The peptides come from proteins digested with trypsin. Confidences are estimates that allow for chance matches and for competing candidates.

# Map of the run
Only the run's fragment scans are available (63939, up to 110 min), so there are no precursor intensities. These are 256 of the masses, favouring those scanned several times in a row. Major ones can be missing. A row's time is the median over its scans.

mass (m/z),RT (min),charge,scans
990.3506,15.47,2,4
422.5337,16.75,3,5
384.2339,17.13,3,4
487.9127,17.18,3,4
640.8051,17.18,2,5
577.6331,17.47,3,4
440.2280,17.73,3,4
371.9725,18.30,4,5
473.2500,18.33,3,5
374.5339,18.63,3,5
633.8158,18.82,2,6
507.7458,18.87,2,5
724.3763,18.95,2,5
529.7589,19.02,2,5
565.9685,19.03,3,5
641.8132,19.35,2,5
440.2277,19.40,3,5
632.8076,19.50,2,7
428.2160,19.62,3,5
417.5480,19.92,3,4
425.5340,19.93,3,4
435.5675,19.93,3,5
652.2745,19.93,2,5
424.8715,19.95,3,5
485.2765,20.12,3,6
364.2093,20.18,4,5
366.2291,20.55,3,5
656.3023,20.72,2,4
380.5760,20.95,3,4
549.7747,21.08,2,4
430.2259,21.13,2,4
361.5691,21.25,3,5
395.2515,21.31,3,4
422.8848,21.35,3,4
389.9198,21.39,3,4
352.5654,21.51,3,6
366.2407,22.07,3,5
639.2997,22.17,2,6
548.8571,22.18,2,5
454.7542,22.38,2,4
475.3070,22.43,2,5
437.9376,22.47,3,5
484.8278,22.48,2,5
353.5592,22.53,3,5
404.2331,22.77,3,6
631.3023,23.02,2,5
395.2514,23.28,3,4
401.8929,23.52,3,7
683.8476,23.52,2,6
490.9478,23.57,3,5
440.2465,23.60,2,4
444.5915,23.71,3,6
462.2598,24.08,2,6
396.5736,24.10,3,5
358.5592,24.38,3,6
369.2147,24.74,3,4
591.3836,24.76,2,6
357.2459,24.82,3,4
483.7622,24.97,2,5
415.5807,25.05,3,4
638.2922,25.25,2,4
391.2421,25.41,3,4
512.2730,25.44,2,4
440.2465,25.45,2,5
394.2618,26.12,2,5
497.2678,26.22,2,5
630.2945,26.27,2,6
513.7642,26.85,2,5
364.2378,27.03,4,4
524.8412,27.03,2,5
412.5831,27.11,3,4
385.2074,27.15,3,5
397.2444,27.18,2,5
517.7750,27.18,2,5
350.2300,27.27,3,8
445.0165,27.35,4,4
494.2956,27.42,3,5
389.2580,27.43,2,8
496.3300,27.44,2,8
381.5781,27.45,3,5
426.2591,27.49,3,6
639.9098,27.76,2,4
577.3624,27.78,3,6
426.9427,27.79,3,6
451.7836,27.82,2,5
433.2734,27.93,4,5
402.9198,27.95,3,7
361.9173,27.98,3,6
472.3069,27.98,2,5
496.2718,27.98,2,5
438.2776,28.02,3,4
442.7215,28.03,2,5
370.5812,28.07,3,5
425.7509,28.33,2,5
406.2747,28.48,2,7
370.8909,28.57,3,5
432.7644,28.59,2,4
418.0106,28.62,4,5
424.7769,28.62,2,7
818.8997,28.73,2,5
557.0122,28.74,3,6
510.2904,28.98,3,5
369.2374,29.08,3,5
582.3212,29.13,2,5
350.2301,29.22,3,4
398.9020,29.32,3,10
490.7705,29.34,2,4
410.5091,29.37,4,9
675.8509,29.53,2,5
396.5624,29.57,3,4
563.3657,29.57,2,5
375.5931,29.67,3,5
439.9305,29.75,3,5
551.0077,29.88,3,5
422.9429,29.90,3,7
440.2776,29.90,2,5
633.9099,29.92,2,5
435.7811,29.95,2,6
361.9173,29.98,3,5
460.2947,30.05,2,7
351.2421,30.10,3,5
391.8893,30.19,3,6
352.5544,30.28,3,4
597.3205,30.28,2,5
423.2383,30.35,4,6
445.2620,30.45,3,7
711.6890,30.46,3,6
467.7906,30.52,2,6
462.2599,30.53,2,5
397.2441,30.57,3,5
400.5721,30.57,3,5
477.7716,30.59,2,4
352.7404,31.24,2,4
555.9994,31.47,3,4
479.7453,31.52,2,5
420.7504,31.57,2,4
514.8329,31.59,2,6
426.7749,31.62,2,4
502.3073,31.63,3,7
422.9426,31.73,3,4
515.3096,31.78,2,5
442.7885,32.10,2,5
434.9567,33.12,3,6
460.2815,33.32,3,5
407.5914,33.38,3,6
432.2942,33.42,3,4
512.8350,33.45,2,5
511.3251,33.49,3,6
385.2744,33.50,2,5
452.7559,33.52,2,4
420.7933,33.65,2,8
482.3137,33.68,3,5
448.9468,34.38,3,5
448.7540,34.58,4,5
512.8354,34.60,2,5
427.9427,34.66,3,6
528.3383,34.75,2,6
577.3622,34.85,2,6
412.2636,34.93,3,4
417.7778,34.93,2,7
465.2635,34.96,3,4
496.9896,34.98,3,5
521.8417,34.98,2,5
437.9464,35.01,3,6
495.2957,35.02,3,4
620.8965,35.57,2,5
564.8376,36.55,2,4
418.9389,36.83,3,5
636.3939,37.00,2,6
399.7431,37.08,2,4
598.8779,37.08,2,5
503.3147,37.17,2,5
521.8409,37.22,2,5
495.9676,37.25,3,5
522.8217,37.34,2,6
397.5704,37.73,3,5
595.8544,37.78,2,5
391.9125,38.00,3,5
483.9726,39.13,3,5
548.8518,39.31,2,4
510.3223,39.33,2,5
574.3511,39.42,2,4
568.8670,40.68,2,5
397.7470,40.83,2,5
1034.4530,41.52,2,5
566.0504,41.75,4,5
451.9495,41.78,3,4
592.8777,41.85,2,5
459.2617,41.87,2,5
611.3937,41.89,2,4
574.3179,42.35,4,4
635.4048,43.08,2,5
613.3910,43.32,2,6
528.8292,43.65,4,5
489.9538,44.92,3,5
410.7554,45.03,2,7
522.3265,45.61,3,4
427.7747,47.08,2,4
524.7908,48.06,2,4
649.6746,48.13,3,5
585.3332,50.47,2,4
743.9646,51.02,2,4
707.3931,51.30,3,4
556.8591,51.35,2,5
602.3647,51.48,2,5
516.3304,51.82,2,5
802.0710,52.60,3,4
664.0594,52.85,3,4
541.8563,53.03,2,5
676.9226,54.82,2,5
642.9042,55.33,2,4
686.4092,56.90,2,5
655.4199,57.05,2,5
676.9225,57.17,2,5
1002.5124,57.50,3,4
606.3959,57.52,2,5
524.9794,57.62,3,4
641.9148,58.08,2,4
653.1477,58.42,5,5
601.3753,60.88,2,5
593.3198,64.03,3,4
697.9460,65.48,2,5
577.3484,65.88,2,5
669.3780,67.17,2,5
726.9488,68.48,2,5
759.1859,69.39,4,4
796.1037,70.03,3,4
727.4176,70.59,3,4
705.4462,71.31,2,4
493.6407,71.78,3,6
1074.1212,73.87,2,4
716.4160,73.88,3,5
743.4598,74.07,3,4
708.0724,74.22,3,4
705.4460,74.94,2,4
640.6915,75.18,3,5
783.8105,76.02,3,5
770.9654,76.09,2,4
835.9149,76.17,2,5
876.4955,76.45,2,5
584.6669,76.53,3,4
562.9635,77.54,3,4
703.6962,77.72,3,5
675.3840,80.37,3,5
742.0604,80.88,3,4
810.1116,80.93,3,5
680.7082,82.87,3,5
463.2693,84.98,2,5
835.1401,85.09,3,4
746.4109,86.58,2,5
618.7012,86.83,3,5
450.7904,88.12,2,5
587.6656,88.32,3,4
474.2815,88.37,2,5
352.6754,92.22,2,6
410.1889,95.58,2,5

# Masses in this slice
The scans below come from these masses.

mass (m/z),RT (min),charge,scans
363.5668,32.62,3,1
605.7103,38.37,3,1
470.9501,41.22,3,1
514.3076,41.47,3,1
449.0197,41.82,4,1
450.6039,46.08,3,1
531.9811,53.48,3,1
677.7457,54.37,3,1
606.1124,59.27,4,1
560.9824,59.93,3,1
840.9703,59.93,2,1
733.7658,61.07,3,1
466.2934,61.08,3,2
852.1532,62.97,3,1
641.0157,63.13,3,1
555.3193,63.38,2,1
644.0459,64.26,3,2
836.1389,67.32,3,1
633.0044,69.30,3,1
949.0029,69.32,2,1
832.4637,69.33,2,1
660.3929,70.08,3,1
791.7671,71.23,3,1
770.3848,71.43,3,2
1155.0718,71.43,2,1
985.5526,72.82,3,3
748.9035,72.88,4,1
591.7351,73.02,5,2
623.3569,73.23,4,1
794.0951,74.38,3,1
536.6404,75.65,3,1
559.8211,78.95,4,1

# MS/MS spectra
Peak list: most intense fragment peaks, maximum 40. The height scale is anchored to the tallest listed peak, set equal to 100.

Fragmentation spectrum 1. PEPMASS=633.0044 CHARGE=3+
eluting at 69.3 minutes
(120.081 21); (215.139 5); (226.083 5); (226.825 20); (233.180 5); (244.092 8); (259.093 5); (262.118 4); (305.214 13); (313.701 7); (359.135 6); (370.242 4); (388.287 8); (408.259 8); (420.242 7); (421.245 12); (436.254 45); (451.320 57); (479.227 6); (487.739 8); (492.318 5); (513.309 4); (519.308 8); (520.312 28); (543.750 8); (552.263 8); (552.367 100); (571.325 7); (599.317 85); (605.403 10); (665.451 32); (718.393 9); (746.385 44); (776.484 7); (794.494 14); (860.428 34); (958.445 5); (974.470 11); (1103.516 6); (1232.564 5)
Assignments: 120.081 F immonium; 215.139 LT internal; 226.083 NE-H2O internal; 244.092 NE internal; 259.093 EE internal; 262.118 FN internal; 305.214 intact tag; 408.259 a1; 436.254 b1; 451.320 y1; 552.367 y2; 571.325 a2; 599.317 b2; 665.451 y3; 718.393 a3; 746.385 b3; 776.484 y4-H2O; 794.494 y4; 860.428 b4; 974.470 b5; 1103.516 b6; 1232.564 b7
Proposed peptide: (tmtpro)-MYFNNEELTK(tmtpro)
Estimated confidence: very strong, 99%
Lower-ranked matches: n/a

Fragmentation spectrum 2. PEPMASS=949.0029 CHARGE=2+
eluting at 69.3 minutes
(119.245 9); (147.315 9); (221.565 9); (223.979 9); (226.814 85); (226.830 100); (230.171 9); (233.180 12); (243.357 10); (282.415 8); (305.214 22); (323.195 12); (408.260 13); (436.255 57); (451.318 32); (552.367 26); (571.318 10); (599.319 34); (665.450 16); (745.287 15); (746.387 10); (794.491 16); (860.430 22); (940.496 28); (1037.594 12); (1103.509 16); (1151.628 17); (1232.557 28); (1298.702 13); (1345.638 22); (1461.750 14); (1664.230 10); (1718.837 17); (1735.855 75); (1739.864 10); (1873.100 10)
The same neutral mass as scan 1, at another charge and at about the same time. Recurring here: scan 1's b3, b4, b6, b7, y1, y2, y3 and y4.
Assignments: 305.214 intact tag; 408.260 a1; 436.255 b1; 451.318 y1; 552.367 y2; 571.318 a2; 599.319 b2; 665.450 y3; 746.387 b3; 794.491 y4; 860.430 b4; 940.496 prec-NH3^2+; 1037.594 y6; 1103.509 b6; 1151.628 y7; 1232.557 b7; 1298.702 y8; 1345.638 b8; 1461.750 y9
Proposed peptide: (tmtpro)-MYFNNEELTK(tmtpro)
Estimated confidence: very strong, 99%
Lower-ranked matches: n/a

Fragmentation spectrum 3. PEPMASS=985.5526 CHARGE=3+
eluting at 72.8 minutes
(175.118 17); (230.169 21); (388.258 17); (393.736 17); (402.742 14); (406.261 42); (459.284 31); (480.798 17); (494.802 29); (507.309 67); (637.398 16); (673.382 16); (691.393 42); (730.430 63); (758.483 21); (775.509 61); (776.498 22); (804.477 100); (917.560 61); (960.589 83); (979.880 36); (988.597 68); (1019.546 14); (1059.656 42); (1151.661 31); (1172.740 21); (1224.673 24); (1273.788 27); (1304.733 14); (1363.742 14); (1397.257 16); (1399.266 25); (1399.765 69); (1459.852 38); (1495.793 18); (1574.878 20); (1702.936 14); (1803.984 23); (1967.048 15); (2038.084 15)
Assignments: 175.118 y1; 388.258 y4^2+; 406.261 b1; 480.798 y6^2+; 507.309 b2; 637.398 y9^2+; 673.382 b4-H2O; 691.393 b4; 730.430 y11^2+; 758.483 y4-NH3; 775.509 y4; 804.477 b5; 917.560 b6; 960.589 y6; 979.880 prec-NH3^3+; 988.597 b7; 1019.546 y16^2+; 1059.656 y7; 1151.661 b8; 1172.740 y8; 1224.673 y20^2+; 1273.788 y9; 1363.742 b10-NH3; 1459.852 y11; 1495.793 b11; 1574.878 y12; 1702.936 y13; 1803.984 y14; 1967.048 y15; 2038.084 y16
Proposed peptide: (tmtpro)-TTPSIIAYTQDGETLVGQPAK(tmtpro)R
Estimated confidence: very strong, 99%
Lower-ranked matches: n/a

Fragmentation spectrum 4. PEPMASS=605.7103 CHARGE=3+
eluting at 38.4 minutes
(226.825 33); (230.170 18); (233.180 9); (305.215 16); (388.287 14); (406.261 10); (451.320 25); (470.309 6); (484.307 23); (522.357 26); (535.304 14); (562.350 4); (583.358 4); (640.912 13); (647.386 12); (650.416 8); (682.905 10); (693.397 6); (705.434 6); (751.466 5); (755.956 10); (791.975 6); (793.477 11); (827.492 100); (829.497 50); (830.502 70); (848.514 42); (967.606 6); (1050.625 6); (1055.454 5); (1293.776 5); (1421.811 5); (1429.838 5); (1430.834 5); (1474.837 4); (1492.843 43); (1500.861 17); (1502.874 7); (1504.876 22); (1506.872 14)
Assignments: 305.215 intact tag; 406.261 b1; 451.320 y1; 484.307 b3^2+; 522.357 y2; 535.304 b2; 583.358 b5^2+; 640.912 y6^2+; 647.386 b6^2+; 650.416 y3; 682.905 b7^2+; 705.434 y7^2+; 751.466 y4; 830.502 y5-H2O; 848.514 y5; 967.606 b3; 1293.776 b6
Proposed peptide: (tmtpro)-TEK(tmtpro)PTQAK(tmtpro)
Estimated confidence: very strong, 99%
Lower-ranked matches: n/a

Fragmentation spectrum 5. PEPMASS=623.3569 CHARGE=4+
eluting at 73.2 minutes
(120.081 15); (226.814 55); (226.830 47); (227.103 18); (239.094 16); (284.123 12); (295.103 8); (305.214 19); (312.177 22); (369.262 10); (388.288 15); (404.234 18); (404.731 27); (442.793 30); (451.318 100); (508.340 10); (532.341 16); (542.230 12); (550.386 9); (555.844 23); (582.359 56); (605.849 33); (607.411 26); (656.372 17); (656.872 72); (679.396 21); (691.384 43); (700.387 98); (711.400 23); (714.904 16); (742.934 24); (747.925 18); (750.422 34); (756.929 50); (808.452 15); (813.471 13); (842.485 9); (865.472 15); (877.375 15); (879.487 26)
Assignments: 120.081 F immonium; 227.103 PE internal; 284.123 GPE internal; 305.214 intact tag; 369.262 b1^2+; 404.731 y4^2+; 442.793 b2^2+; 451.318 y1; 555.844 b4^2+; 582.359 y2; 656.872 b6^2+; 691.384 b7-H2O^2+; 700.387 b7^2+; 711.400 y3; 747.925 b8-H2O^2+; 756.929 b8^2+; 808.452 y4; 813.471 b9^2+; 865.472 y5
Proposed peptide: (tmtpro)-K(tmtpro)FPESDSILGPEMK(tmtpro)
Estimated confidence: very strong, 99%
Lower-ranked matches: n/a

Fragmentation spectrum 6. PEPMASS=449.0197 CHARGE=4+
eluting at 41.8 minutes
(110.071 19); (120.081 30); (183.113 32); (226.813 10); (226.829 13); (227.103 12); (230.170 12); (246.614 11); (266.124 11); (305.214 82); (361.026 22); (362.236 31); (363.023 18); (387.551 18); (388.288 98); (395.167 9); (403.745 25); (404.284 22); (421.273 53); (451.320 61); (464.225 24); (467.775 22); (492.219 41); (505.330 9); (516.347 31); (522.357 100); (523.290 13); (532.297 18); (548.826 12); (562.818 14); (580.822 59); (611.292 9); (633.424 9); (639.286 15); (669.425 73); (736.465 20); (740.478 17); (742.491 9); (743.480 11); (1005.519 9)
Assignments: 110.071 H immonium; 120.081 F immonium; 183.113 b2-H2O; 227.103 PE internal; 266.124 AGH internal; 305.214 intact tag; 387.551 y8^3+; 395.167 EAGH internal; 403.745 y4^2+; 451.320 y1; 467.775 y6^2+; 492.219 PEAGH internal; 505.330 y2-NH3; 522.357 y2; 523.290 y7-H2O^2+; 532.297 y7^2+; 562.818 b8^2+; 580.822 y8^2+; 633.424 b3; 639.286 PEAGHF internal; 669.425 y3
Proposed peptide: VTK(tmtpro)PEAGHFAK(tmtpro)
Estimated confidence: very strong, 99%
Lower-ranked matches: n/a

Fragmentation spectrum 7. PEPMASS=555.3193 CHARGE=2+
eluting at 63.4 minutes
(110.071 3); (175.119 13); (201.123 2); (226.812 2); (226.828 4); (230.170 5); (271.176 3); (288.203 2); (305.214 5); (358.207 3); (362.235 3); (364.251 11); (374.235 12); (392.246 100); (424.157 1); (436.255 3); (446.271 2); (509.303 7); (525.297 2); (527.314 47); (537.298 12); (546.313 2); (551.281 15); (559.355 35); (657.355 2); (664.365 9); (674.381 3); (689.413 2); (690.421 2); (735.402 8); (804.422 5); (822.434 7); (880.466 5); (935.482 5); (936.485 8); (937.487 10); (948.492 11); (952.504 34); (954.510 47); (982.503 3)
Assignments: 175.119 y1; 271.176 y2-NH3; 288.203 y2; 305.214 intact tag; 358.207 y3-NH3; 436.255 b1; 446.271 y4; 546.313 prec-H2O^2+; 551.281 b2; 559.355 y5; 657.355 y6-NH3; 664.365 b3; 674.381 y6; 735.402 b4; 804.422 b5-H2O; 822.434 b5
Proposed peptide: (tmtpro)-MDLASLR
Estimated confidence: very strong, 99%
Lower-ranked matches: n/a

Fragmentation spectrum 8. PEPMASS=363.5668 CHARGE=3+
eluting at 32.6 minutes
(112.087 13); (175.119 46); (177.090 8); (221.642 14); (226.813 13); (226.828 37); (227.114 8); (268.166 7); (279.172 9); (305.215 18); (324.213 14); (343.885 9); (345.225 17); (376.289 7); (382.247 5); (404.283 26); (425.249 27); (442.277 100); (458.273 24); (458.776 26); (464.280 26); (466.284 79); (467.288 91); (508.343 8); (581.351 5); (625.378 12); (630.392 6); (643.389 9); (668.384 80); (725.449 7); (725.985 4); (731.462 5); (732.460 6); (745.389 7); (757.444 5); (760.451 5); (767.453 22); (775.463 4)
Assignments: 112.087 R-NH3 immonium; 175.119 y1; 221.642 y4^2+; 268.166 PGL internal; 305.215 intact tag; 324.213 b3^2+; 345.225 y3; 376.289 a1; 404.283 b1; 425.249 y4-NH3; 442.277 y4; 581.351 y5-NH3; 630.392 b3-NH3; 668.384 y6-NH3
Proposed peptide: (tmtpro)-VSRPGLR
Estimated confidence: strong, 90%
Lower-ranked matches: n/a

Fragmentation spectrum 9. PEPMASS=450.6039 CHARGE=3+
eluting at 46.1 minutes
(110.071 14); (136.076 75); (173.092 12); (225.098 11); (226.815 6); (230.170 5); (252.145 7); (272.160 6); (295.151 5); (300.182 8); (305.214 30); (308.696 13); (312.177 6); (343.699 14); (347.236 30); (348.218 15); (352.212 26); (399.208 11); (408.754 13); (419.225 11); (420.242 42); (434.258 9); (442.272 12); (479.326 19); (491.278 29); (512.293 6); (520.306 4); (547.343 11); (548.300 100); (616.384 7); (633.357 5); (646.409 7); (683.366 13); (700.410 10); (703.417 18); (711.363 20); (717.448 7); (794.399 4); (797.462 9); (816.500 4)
Assignments: 110.071 H immonium; 295.151 y2-NH3; 305.214 intact tag; 312.177 y2; 434.258 b1; 547.343 b2; 633.357 y5; 646.409 b3; 717.448 b4
Proposed peptide: (tmtpro)-ELVAHALHR
Estimated confidence: strong, 90%
Lower-ranked matches: n/a

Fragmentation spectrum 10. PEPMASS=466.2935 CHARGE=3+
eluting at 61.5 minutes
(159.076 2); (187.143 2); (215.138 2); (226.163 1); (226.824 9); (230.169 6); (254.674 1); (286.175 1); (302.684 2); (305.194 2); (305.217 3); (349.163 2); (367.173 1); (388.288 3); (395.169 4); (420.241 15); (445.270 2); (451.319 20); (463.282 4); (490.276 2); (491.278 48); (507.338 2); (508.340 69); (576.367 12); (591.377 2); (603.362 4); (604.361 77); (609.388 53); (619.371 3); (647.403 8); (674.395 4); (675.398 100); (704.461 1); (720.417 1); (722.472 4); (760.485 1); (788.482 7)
Assignments: 159.076 TG internal; 187.143 IT-CO internal; 215.138 IT internal; 226.163 y1^2+; 254.674 y2^2+; 286.175 AIT internal; 305.194 y3^2+; 420.241 b1; 451.319 y1; 463.282 a2; 491.278 b2; 508.340 y2; 576.367 a3; 591.377 y3-H2O; 604.361 b3; 609.388 y3; 647.403 a4; 675.398 b4; 704.461 y4-H2O; 722.472 y4; 760.485 a5; 788.482 b5
Proposed peptide: (tmtpro)-DALAITGK(tmtpro)
Estimated confidence: very strong, 99%
Lower-ranked matches: n/a

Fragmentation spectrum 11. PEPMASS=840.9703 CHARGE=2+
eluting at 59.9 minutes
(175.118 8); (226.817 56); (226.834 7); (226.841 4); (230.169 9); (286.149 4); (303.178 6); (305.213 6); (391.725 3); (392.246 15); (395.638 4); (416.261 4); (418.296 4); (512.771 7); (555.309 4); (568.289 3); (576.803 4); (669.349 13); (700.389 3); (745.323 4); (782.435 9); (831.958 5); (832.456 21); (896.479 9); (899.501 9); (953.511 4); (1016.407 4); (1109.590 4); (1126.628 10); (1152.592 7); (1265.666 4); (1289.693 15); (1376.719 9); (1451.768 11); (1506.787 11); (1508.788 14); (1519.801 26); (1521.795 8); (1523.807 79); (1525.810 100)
Assignments: 175.118 y1; 286.149 y2-NH3; 303.178 y2; 305.213 intact tag; 392.246 b1; 416.261 y3; 555.309 b2; 669.349 b3; 782.435 b4; 831.958 prec-H2O^2+; 832.456 prec-NH3^2+; 896.479 b5; 899.501 y7; 1126.628 y9; 1152.592 b7; 1265.666 b8; 1289.693 y10
Proposed peptide: (tmtpro)-SYNLNQQLLQR
Estimated confidence: very strong, 99%
Lower-ranked matches: n/a

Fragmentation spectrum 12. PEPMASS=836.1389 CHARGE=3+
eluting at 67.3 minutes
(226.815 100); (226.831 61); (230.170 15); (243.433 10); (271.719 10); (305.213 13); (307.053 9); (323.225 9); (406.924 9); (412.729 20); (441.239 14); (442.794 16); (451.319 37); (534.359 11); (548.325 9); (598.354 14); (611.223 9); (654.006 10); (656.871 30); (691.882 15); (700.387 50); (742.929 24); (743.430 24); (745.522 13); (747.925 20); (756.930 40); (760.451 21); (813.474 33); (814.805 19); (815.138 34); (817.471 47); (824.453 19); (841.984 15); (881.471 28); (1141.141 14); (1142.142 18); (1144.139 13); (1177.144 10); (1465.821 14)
Compared with scan 5, the neutral mass is about 16.00 Da heavier. Shared peaks include that scan's b2^2+, b6^2+, b7^2+, b8^2+, b9^2+ and y1. Moved by the same mass, divided by the ion's charge: scan 5's y2 to 598.354, y4 to 824.453, y4^2+ to 412.729, y5 to 881.471.
Assignments: 305.213 intact tag; 412.729 y4^2+; 441.239 y5^2+; 442.794 b2^2+; 451.319 y1; 534.359 y2-CH4SO; 598.354 y2; 656.871 b6^2+; 700.387 b7^2+; 747.925 b8-H2O^2+; 756.930 b8^2+; 760.451 y4-CH4SO; 813.474 b9^2+; 814.805 prec-CH4SO^3+; 815.138 prec-CH4SO^3+ isotope; 817.471 y5-CH4SO; 824.453 y4; 841.984 b10^2+; 881.471 y5
Proposed peptide: (tmtpro)-K(tmtpro)FPESDSILGPEM(ox)K(tmtpro)
Estimated confidence: very strong, 99%
Lower-ranked matches: n/a

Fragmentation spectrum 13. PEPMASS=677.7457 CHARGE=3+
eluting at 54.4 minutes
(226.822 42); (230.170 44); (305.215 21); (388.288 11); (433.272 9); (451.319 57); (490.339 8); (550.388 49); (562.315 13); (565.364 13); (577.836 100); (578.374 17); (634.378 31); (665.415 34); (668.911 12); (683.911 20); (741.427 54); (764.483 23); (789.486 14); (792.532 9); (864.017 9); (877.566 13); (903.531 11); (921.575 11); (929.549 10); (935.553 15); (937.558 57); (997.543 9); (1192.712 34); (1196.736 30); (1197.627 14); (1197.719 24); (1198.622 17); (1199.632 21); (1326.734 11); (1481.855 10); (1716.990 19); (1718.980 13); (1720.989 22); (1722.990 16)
Assignments: 305.215 intact tag; 451.319 y1; 550.388 y2; 577.836 b6^2+; 634.378 b7^2+; 665.415 y3; 683.911 b8^2+; 741.427 b9^2+; 764.483 y4; 877.566 y5; 1481.855 b9
Proposed peptide: (tmtpro)-K(tmtpro)AGSSDIVDVK(tmtpro)
Estimated confidence: very strong, 99%
Lower-ranked matches: n/a

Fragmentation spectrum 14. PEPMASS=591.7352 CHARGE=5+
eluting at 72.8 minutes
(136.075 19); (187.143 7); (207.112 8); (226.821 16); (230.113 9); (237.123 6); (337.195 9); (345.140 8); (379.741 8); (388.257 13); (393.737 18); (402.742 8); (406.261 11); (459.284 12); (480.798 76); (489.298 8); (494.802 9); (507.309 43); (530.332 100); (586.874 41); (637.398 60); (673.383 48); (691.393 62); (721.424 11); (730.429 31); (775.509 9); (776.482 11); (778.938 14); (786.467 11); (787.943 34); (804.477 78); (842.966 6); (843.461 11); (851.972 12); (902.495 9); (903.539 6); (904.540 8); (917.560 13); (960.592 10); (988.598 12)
Same neutral mass as scan 3, in a different charge state and at about the same time. Shared peaks include that scan's b6, b7, y4, y4^2+, y6, y6^2+, y9^2+ and y11^2+.
Assignments: 136.075 Y immonium; 226.821 y3^3+; 230.113 TQ internal; 345.140 TQD internal; 379.741 y4-NH3^2+; 388.257 y4^2+; 406.261 b1; 480.798 y6^2+; 489.298 b2-H2O; 507.309 b2; 530.332 y7^2+; 586.874 y8^2+; 637.398 y9^2+; 673.383 b4-H2O; 691.393 b4; 721.424 y11-H2O^2+; 730.429 y11^2+; 775.509 y4; 776.482 a5; 778.938 y12-H2O^2+; 786.467 b5-H2O; 787.943 y12^2+; 804.477 b5; 842.966 y13-H2O^2+; 843.461 y13-NH3^2+; 851.972 y13^2+; 902.495 y14^2+; 917.560 b6; 960.592 y6; 988.598 b7
Proposed peptide: (tmtpro)-TTPSIIAYTQDGETLVGQPAK(tmtpro)R
Estimated confidence: very strong, 99%
Lower-ranked matches: n/a

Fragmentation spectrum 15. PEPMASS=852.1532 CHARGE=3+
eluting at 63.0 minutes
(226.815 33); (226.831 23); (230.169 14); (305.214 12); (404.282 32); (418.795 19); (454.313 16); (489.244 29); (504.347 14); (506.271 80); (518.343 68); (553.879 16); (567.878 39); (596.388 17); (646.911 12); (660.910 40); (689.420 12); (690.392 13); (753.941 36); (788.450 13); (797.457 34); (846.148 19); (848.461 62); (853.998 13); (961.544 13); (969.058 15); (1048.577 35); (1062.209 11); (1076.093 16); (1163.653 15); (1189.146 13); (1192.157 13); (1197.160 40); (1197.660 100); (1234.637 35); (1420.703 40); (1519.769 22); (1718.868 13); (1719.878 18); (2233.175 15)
Assignments: 305.214 intact tag; 404.282 b1; 418.795 b2^2+; 454.313 b3^2+; 489.244 y4-NH3; 504.347 K(tmtpro)A internal; 506.271 y4; 518.343 b4^2+; 567.878 b5^2+; 596.388 b6^2+; 660.910 b7^2+; 689.420 b8^2+; 690.392 y6; 753.941 b9^2+; 788.450 b10-H2O^2+; 797.457 b10^2+; 846.148 prec-H2O^3+; 848.461 y8; 853.998 b11^2+; 961.544 y9; 1048.577 y10; 1076.093 y18^2+; 1234.637 y12; 1420.703 y14; 1519.769 y15; 1718.868 y17; 1719.878 y17 isotope
Proposed peptide: (tmtpro)-VK(tmtpro)AQVGEGESIGTAIPAYR
Estimated confidence: very strong, 99%
Lower-ranked matches: n/a

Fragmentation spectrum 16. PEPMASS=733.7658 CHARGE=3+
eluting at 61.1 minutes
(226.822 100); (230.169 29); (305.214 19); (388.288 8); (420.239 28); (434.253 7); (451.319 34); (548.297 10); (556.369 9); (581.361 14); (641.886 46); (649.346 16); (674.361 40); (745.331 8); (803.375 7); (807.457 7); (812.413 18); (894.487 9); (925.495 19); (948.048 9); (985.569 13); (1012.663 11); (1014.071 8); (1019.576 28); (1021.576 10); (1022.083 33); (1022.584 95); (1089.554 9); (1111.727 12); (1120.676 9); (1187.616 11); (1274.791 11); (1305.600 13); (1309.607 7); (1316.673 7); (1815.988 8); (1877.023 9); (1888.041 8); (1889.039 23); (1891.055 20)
Assignments: 305.214 intact tag; 420.239 b1; 451.319 y1; 548.297 b2; 556.369 y4^2+; 649.346 b3; 812.413 b4; 925.495 b5; 1012.663 y3; 1111.727 y4; 1187.616 b7; 1274.791 y5; 1316.673 b8
Proposed peptide: (tmtpro)-DQTYLYVEK(tmtpro)K(tmtpro)
Estimated confidence: very strong, 99%
Lower-ranked matches: n/a

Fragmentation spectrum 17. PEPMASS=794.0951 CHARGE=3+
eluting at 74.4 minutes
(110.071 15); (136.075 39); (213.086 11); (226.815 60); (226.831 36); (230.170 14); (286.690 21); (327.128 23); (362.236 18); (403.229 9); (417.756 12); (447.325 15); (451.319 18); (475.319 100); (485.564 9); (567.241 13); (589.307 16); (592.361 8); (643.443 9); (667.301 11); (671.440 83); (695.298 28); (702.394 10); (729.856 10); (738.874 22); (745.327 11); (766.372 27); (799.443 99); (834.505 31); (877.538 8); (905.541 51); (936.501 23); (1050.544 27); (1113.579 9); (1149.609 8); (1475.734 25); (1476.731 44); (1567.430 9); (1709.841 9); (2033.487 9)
Assignments: 110.071 H immonium; 136.075 Y immonium; 213.086 PD internal; 327.128 PDN internal; 362.236 b1; 403.229 y3; 447.325 a2; 475.319 b2; 589.307 y4; 643.443 a4; 671.440 b4; 702.394 y5; 729.856 y12-NH3^2+; 799.443 y6; 834.505 b5; 905.541 b6; 936.501 y7; 1050.544 y8; 1149.609 y9; 1475.734 y12; 1476.731 y12 isotope; 1709.841 y14
Proposed peptide: (tmtpro)-GIPVYAPDNVNHPLWVER
Estimated confidence: very strong, 99%
Lower-ranked matches: n/a

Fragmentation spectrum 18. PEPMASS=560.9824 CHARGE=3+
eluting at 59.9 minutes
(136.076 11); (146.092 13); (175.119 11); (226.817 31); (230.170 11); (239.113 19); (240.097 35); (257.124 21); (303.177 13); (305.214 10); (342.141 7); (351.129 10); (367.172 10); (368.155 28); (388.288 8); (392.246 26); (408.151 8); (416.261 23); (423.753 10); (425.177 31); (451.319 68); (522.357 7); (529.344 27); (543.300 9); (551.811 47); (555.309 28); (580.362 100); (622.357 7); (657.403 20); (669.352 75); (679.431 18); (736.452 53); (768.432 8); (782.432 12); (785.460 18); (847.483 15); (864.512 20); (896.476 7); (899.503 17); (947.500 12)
Same neutral mass as scan 11, at another charge and at about the same time. Shared peaks include that scan's b2, b3, b4, b5, y1, y2, y3 and y7.
Assignments: 136.076 Y immonium; 175.119 y1; 303.177 y2; 305.214 intact tag; 392.246 b1; 416.261 y3; 529.344 y4; 555.309 b2; 657.403 y5; 669.352 b3; 768.432 y6-NH3; 782.432 b4; 785.460 y6; 896.476 b5; 899.503 y7
Proposed peptide: (tmtpro)-SYNLNQQLLQR
Estimated confidence: very strong, 99%
Lower-ranked matches: n/a

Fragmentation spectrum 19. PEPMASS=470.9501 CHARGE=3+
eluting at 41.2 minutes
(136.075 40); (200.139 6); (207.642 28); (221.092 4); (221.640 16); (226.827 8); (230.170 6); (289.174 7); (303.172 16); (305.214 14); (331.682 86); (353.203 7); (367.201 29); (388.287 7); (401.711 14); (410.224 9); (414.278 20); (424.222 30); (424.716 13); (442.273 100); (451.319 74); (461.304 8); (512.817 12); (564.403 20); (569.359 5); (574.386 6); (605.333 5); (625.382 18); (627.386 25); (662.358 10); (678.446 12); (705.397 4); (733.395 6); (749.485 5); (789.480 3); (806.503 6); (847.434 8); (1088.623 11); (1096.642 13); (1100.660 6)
Assignments: 136.075 Y immonium; 221.092 YG internal; 221.640 b1^2+; 303.172 b2^2+; 305.214 intact tag; 331.682 b3^2+; 367.201 b4^2+; 414.278 a1; 424.222 b5^2+; 442.273 b1; 451.319 y1; 564.403 y2; 605.333 b2; 662.358 b3; 678.446 y3; 705.397 a4; 733.395 b4; 749.485 y4; 789.480 y5-NH3; 806.503 y5; 847.434 b5
Proposed peptide: (tmtpro)-HYGANIK(tmtpro)
Estimated confidence: very strong, 99%
Lower-ranked matches: n/a

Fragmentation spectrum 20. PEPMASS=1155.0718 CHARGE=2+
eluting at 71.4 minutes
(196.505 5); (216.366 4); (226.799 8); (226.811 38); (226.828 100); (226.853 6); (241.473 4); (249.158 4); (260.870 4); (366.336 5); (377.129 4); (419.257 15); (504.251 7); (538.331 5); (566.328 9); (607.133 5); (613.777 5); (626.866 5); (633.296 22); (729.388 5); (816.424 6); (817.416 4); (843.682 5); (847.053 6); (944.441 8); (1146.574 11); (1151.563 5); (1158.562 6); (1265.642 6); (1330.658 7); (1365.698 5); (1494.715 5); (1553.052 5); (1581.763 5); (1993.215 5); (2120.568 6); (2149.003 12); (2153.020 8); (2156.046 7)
Assignments: 419.257 b1; 504.251 y4; 538.331 a2; 566.328 b2; 633.296 y5; 729.388 b3; 816.424 b4; 944.441 y8; 1151.563 b7; 1158.562 y10; 1330.658 y12; 1365.698 b9
Proposed peptide: (tmtpro)-NFYSYTALTPVDENNTR
Estimated confidence: very strong, 99%
Lower-ranked matches: n/a

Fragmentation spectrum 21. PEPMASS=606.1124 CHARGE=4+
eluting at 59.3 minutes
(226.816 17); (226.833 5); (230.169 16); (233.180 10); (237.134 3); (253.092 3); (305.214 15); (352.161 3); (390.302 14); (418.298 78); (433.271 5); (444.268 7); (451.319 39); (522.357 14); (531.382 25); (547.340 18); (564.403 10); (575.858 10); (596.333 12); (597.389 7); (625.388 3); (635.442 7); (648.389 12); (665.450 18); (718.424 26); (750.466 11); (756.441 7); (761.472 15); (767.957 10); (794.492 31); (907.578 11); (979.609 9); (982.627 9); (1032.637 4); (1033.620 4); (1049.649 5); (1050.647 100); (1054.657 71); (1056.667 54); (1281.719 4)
Assignments: 305.214 intact tag; 433.271 b1; 444.268 y5^2+; 451.319 y1; 522.357 y2; 575.858 b5^2+; 596.333 b11^3+; 625.388 b6^2+; 635.442 y3; 718.424 b8^2+; 750.466 y4; 767.957 b9^2+
Proposed peptide: (tmtpro)-QLGK(tmtpro)DVADVHDIAK(tmtpro)
Estimated confidence: very strong, 99%
Lower-ranked matches: n/a

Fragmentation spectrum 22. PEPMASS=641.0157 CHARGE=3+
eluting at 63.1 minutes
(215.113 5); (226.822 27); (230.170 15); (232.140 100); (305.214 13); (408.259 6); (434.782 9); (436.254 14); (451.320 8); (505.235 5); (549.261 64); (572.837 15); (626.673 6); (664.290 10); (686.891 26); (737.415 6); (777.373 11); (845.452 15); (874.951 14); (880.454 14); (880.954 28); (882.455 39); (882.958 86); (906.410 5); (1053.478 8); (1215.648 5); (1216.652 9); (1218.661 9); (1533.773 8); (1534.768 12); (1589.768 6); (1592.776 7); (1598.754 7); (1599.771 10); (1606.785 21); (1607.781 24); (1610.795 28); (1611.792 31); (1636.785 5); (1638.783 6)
Assignments: 215.113 y2-NH3; 232.140 y2; 305.214 intact tag; 408.259 a1; 434.782 b2^2+; 436.254 b1; 549.261 y5; 572.837 b4^2+; 664.290 y6; 686.891 b6^2+; 737.415 b7^2+; 777.373 y7; 845.452 b9^2+; 906.410 y8; 1053.478 y9
Proposed peptide: (tmtpro)-MK(tmtpro)FELDTTDGR
Estimated confidence: very strong, 99%
Lower-ranked matches: n/a

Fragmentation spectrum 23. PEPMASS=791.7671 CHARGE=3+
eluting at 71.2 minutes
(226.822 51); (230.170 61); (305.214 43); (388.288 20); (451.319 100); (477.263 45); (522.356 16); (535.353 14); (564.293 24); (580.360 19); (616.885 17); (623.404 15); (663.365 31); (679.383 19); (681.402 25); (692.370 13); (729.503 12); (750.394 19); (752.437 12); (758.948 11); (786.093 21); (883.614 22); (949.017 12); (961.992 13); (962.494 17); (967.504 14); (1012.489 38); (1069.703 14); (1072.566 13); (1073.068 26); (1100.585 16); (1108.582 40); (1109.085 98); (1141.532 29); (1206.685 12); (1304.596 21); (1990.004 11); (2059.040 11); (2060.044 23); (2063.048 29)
Assignments: 305.214 intact tag; 451.319 y1; 477.263 b2; 535.353 y3^2+; 564.293 b3; 616.885 y4^2+; 663.365 b4; 681.402 y5^2+; 750.394 b5; 786.093 prec-NH3^3+; 883.614 y2; 949.017 y10^2+; 961.992 b11^2+; 962.494 b11^2+ isotope; 1012.489 b7; 1069.703 y3; 1141.532 b8; 1304.596 b9
Proposed peptide: (tmtpro)-GDSVSFDEYWK(tmtpro)K(tmtpro)
Estimated confidence: very strong, 99%
Lower-ranked matches: n/a

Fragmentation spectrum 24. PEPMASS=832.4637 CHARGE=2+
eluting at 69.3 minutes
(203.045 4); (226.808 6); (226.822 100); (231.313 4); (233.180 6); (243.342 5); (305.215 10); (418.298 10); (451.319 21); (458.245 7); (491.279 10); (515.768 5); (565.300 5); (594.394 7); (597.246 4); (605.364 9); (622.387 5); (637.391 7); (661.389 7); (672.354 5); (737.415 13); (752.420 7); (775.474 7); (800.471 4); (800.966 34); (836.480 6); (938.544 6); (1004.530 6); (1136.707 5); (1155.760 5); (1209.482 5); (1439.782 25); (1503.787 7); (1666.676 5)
Assignments: 305.215 intact tag; 418.298 b1; 451.319 y1; 594.394 a3; 622.387 b3; 737.415 b4; 836.480 b5
Proposed peptide: (tmtpro)-LGFDVTM(ox)EK(tmtpro)
Estimated confidence: very strong, 99%
Lower-ranked matches: n/a

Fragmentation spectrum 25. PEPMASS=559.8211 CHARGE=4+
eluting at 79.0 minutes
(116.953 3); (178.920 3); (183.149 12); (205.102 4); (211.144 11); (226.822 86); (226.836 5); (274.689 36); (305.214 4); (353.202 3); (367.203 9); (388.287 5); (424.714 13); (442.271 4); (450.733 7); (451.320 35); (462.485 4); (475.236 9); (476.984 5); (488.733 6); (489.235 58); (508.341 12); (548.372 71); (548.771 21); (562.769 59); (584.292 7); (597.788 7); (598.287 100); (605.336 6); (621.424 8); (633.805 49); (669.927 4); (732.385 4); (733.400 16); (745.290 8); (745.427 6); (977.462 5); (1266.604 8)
Assignments: 183.149 IP-CO internal; 211.144 IP internal; 274.689 y2^2+; 305.214 intact tag; 367.203 b3^2+; 424.714 b4^2+; 442.271 b1; 451.320 y1; 489.235 b5^2+; 548.372 y2; 562.769 b6^2+; 598.287 b7^2+; 605.336 b2; 633.805 b8^2+; 733.400 b3; 977.462 b5; 1266.604 b8
Proposed peptide: (tmtpro)-HYQDEFAAIPLVPK(tmtpro)
Estimated confidence: very strong, 99%
Lower-ranked matches: n/a

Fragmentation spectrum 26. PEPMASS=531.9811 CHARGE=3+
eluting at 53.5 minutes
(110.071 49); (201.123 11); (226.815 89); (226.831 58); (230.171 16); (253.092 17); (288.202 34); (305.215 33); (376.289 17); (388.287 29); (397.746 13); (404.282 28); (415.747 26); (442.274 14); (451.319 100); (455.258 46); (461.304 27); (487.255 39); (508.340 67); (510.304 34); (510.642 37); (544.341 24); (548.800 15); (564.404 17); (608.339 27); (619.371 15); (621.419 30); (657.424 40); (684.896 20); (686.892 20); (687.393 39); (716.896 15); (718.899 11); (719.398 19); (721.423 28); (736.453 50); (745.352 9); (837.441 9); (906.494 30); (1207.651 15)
Assignments: 110.071 H immonium; 305.215 intact tag; 376.289 a1; 404.282 b1; 451.319 y1; 461.304 b2; 487.255 b6^2+; 508.340 y2; 544.341 b3-CH4SO; 608.339 b3; 621.419 y3; 657.424 b4-CH4SO; 721.423 b4; 736.453 y4
Proposed peptide: (tmtpro)-VGM(ox)LHDIGK(tmtpro)
Estimated confidence: very strong, 99%
Lower-ranked matches: n/a

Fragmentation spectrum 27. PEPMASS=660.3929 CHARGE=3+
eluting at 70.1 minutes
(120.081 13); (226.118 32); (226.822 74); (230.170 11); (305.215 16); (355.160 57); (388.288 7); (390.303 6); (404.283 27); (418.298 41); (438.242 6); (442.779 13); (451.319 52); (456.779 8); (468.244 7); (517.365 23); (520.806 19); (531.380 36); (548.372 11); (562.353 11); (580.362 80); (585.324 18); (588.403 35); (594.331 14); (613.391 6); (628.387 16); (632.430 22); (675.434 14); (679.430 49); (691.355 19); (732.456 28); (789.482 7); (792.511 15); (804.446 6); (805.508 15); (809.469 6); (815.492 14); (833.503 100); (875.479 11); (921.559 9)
Assignments: 226.118 PQ internal; 305.215 intact tag; 355.160 PQE internal; 404.283 b1; 451.319 y1; 468.244 PQEL internal; 517.365 b2; 562.353 y2-H2O; 580.362 y2; 588.403 b3; 675.434 b4; 679.430 y3; 732.456 b5; 792.511 y4; 805.508 a6; 815.492 b6-H2O; 833.503 b6; 921.559 y5
Proposed peptide: (tmtpro)-VLASGTPQELVEK(tmtpro)
Estimated confidence: very strong, 99%
Lower-ranked matches: n/a

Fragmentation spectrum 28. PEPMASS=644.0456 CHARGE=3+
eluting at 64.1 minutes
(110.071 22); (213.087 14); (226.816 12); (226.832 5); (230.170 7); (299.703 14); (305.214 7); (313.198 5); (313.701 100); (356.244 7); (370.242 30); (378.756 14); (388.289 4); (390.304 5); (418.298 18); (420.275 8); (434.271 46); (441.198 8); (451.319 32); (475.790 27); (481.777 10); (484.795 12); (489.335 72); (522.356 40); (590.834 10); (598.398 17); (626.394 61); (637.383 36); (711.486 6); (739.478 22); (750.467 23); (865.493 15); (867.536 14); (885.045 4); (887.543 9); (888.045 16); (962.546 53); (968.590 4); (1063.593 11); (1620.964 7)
Assignments: 110.071 H immonium; 213.087 PD internal; 305.214 intact tag; 313.701 b3^2+; 370.242 b4^2+; 390.304 a1; 418.298 b1; 434.271 b5^2+; 441.198 PDLD internal; 451.319 y1; 475.790 b6-H2O^2+; 481.777 y6^2+; 484.795 b6^2+; 489.335 b2; 522.356 y2; 590.834 b8^2+; 598.398 a3; 626.394 b3; 637.383 y3; 711.486 a4; 739.478 b4; 750.467 y4; 865.493 y5; 867.536 b5; 962.546 y6; 968.590 b6; 1063.593 y7
Proposed peptide: (tmtpro)-LAHLQTPDLDAK(tmtpro)
Estimated confidence: very strong, 99%
Lower-ranked matches: n/a

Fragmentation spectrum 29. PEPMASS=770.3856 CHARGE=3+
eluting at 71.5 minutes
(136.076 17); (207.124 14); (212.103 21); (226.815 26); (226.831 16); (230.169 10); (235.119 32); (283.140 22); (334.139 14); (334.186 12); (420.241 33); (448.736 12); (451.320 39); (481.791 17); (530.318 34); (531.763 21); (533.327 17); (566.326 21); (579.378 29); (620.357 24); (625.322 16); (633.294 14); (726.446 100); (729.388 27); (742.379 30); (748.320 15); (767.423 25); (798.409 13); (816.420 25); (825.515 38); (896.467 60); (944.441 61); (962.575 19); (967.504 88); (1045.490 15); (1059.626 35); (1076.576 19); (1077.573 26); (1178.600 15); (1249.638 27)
The same neutral mass as scan 20, in a different charge state and at about the same time. The peaks in common include that scan's b2, b3, b4, y5 and y8.
Assignments: 136.076 Y immonium; 566.326 b2; 633.294 y5; 729.388 b3; 748.320 y6; 798.409 b4-H2O; 816.420 b4; 944.441 y8; 1045.490 y9
Proposed peptide: (tmtpro)-NFYSYTALTPVDENNTR
Estimated confidence: strong, 90%
Lower-ranked matches: n/a
Looks chimeric with: (tmtpro)-DISFEAPNAPHVFQK(tmtpro), charge 3, m/z 770.09; its peaks: 451.320 y1; 533.327 b2; 579.378 y2; 620.357 b3; 726.446 y3; 767.423 b4; 825.515 y4; 896.467 b5; 962.575 y5; 967.504 b6; 1059.626 y6; 1178.600 b8; 1249.638 b9

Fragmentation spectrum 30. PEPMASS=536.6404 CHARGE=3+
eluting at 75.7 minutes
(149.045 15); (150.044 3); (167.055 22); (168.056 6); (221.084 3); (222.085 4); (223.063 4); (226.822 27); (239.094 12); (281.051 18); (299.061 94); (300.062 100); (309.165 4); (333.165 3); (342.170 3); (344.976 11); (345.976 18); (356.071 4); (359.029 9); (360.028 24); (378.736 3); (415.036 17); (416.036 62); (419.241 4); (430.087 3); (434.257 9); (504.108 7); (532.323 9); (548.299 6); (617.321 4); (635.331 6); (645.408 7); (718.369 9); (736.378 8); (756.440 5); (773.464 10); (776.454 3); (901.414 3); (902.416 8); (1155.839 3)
Assignments: 419.241 y3; 434.257 b1; 532.323 y4; 548.299 b2; 617.321 b3-H2O; 635.331 b3; 645.408 y5; 718.369 b4-H2O; 736.378 b4; 756.440 y6-NH3; 773.464 y6
Proposed peptide: (tmtpro)-ENSTVQLIRPF
Estimated confidence: strong, 90%
Lower-ranked matches: n/a

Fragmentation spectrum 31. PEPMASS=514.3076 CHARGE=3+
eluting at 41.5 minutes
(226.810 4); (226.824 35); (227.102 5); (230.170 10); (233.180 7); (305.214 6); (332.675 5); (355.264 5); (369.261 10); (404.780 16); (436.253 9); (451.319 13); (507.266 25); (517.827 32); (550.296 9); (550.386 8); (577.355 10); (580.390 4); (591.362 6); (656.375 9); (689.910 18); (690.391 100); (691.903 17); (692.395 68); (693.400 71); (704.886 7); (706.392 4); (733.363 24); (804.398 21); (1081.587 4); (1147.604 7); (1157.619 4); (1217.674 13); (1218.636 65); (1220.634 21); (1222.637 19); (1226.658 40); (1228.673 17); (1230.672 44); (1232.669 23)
Assignments: 305.214 intact tag; 369.261 b1^2+; 404.780 b2^2+; 507.266 y4; 517.827 b4^2+; 591.362 b5^2+; 733.363 y6; 804.398 y7
Proposed peptide: (tmtpro)-K(tmtpro)APEFQGR
Estimated confidence: strong, 95%
Lower-ranked matches: n/a

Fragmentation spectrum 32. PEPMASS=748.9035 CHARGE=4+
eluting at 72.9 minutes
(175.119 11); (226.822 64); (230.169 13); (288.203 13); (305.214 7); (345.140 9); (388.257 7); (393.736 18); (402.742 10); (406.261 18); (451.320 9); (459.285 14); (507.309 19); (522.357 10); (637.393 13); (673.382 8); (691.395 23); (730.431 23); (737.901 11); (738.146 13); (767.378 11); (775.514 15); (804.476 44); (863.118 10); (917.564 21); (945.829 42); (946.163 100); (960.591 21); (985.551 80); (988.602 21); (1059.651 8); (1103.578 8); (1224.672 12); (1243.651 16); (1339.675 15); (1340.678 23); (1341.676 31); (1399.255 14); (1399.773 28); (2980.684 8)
Compared with scan 14, this peptide measures about 37.95 Da heavier. Shared peaks include that scan's b6, b7, y3^3+, y4, y4^2+, y6, y9^2+ and y11^2+.
Assignments: 175.119 y1; 226.822 y3^3+; 305.214 intact tag; 388.257 y4^2+; 406.261 b1; 507.309 b2; 637.393 y9^2+; 673.382 b4-H2O; 691.395 b4; 730.431 y11^2+; 775.514 y4; 804.476 b5; 863.118 y21^3+; 917.564 b6; 960.591 y6; 988.602 b7; 1059.651 y7; 1243.651 y20^2+
Proposed peptide: (tmtpro)-TTPSIIAYTQDGETLVGQPAK(tmtpro)R with a calcium ion in place of two protons (+37.947 Da); the site is not settled
Estimated confidence: strong, 90%
Lower-ranked matches: n/a

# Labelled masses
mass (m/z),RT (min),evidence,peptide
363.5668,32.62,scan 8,(tmtpro)-VSRPGLR
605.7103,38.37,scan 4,(tmtpro)-TEK(tmtpro)PTQAK(tmtpro)
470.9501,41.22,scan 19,(tmtpro)-HYGANIK(tmtpro)
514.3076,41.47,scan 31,(tmtpro)-K(tmtpro)APEFQGR
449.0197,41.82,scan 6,VTK(tmtpro)PEAGHFAK(tmtpro)
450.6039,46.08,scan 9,(tmtpro)-ELVAHALHR
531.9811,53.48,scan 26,(tmtpro)-VGM(ox)LHDIGK(tmtpro)
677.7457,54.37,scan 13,(tmtpro)-K(tmtpro)AGSSDIVDVK(tmtpro)
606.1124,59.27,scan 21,(tmtpro)-QLGK(tmtpro)DVADVHDIAK(tmtpro)
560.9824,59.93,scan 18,(tmtpro)-SYNLNQQLLQR
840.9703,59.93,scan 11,(tmtpro)-SYNLNQQLLQR
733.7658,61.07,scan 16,(tmtpro)-DQTYLYVEK(tmtpro)K(tmtpro)
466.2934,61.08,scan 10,(tmtpro)-DALAITGK(tmtpro)
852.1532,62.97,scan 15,(tmtpro)-VK(tmtpro)AQVGEGESIGTAIPAYR
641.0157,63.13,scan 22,(tmtpro)-MK(tmtpro)FELDTTDGR
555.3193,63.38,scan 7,(tmtpro)-MDLASLR
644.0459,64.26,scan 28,(tmtpro)-LAHLQTPDLDAK(tmtpro)
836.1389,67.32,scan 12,(tmtpro)-K(tmtpro)FPESDSILGPEM(ox)K(tmtpro)
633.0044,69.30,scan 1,(tmtpro)-MYFNNEELTK(tmtpro)
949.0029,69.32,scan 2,(tmtpro)-MYFNNEELTK(tmtpro)
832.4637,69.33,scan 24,(tmtpro)-LGFDVTM(ox)EK(tmtpro)
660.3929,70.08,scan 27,(tmtpro)-VLASGTPQELVEK(tmtpro)
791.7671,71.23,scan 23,(tmtpro)-GDSVSFDEYWK(tmtpro)K(tmtpro)
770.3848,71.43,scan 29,(tmtpro)-NFYSYTALTPVDENNTR
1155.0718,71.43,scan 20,(tmtpro)-NFYSYTALTPVDENNTR
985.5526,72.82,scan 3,(tmtpro)-TTPSIIAYTQDGETLVGQPAK(tmtpro)R
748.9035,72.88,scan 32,(tmtpro)-TTPSIIAYTQDGETLVGQPAK(tmtpro)R + a calcium ion in place of two protons (+37.947 Da) (site open)
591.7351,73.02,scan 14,(tmtpro)-TTPSIIAYTQDGETLVGQPAK(tmtpro)R
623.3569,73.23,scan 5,(tmtpro)-K(tmtpro)FPESDSILGPEMK(tmtpro)
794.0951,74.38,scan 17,(tmtpro)-GIPVYAPDNVNHPLWVER
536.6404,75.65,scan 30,(tmtpro)-ENSTVQLIRPF
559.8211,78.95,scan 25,(tmtpro)-HYQDEFAAIPLVPK(tmtpro)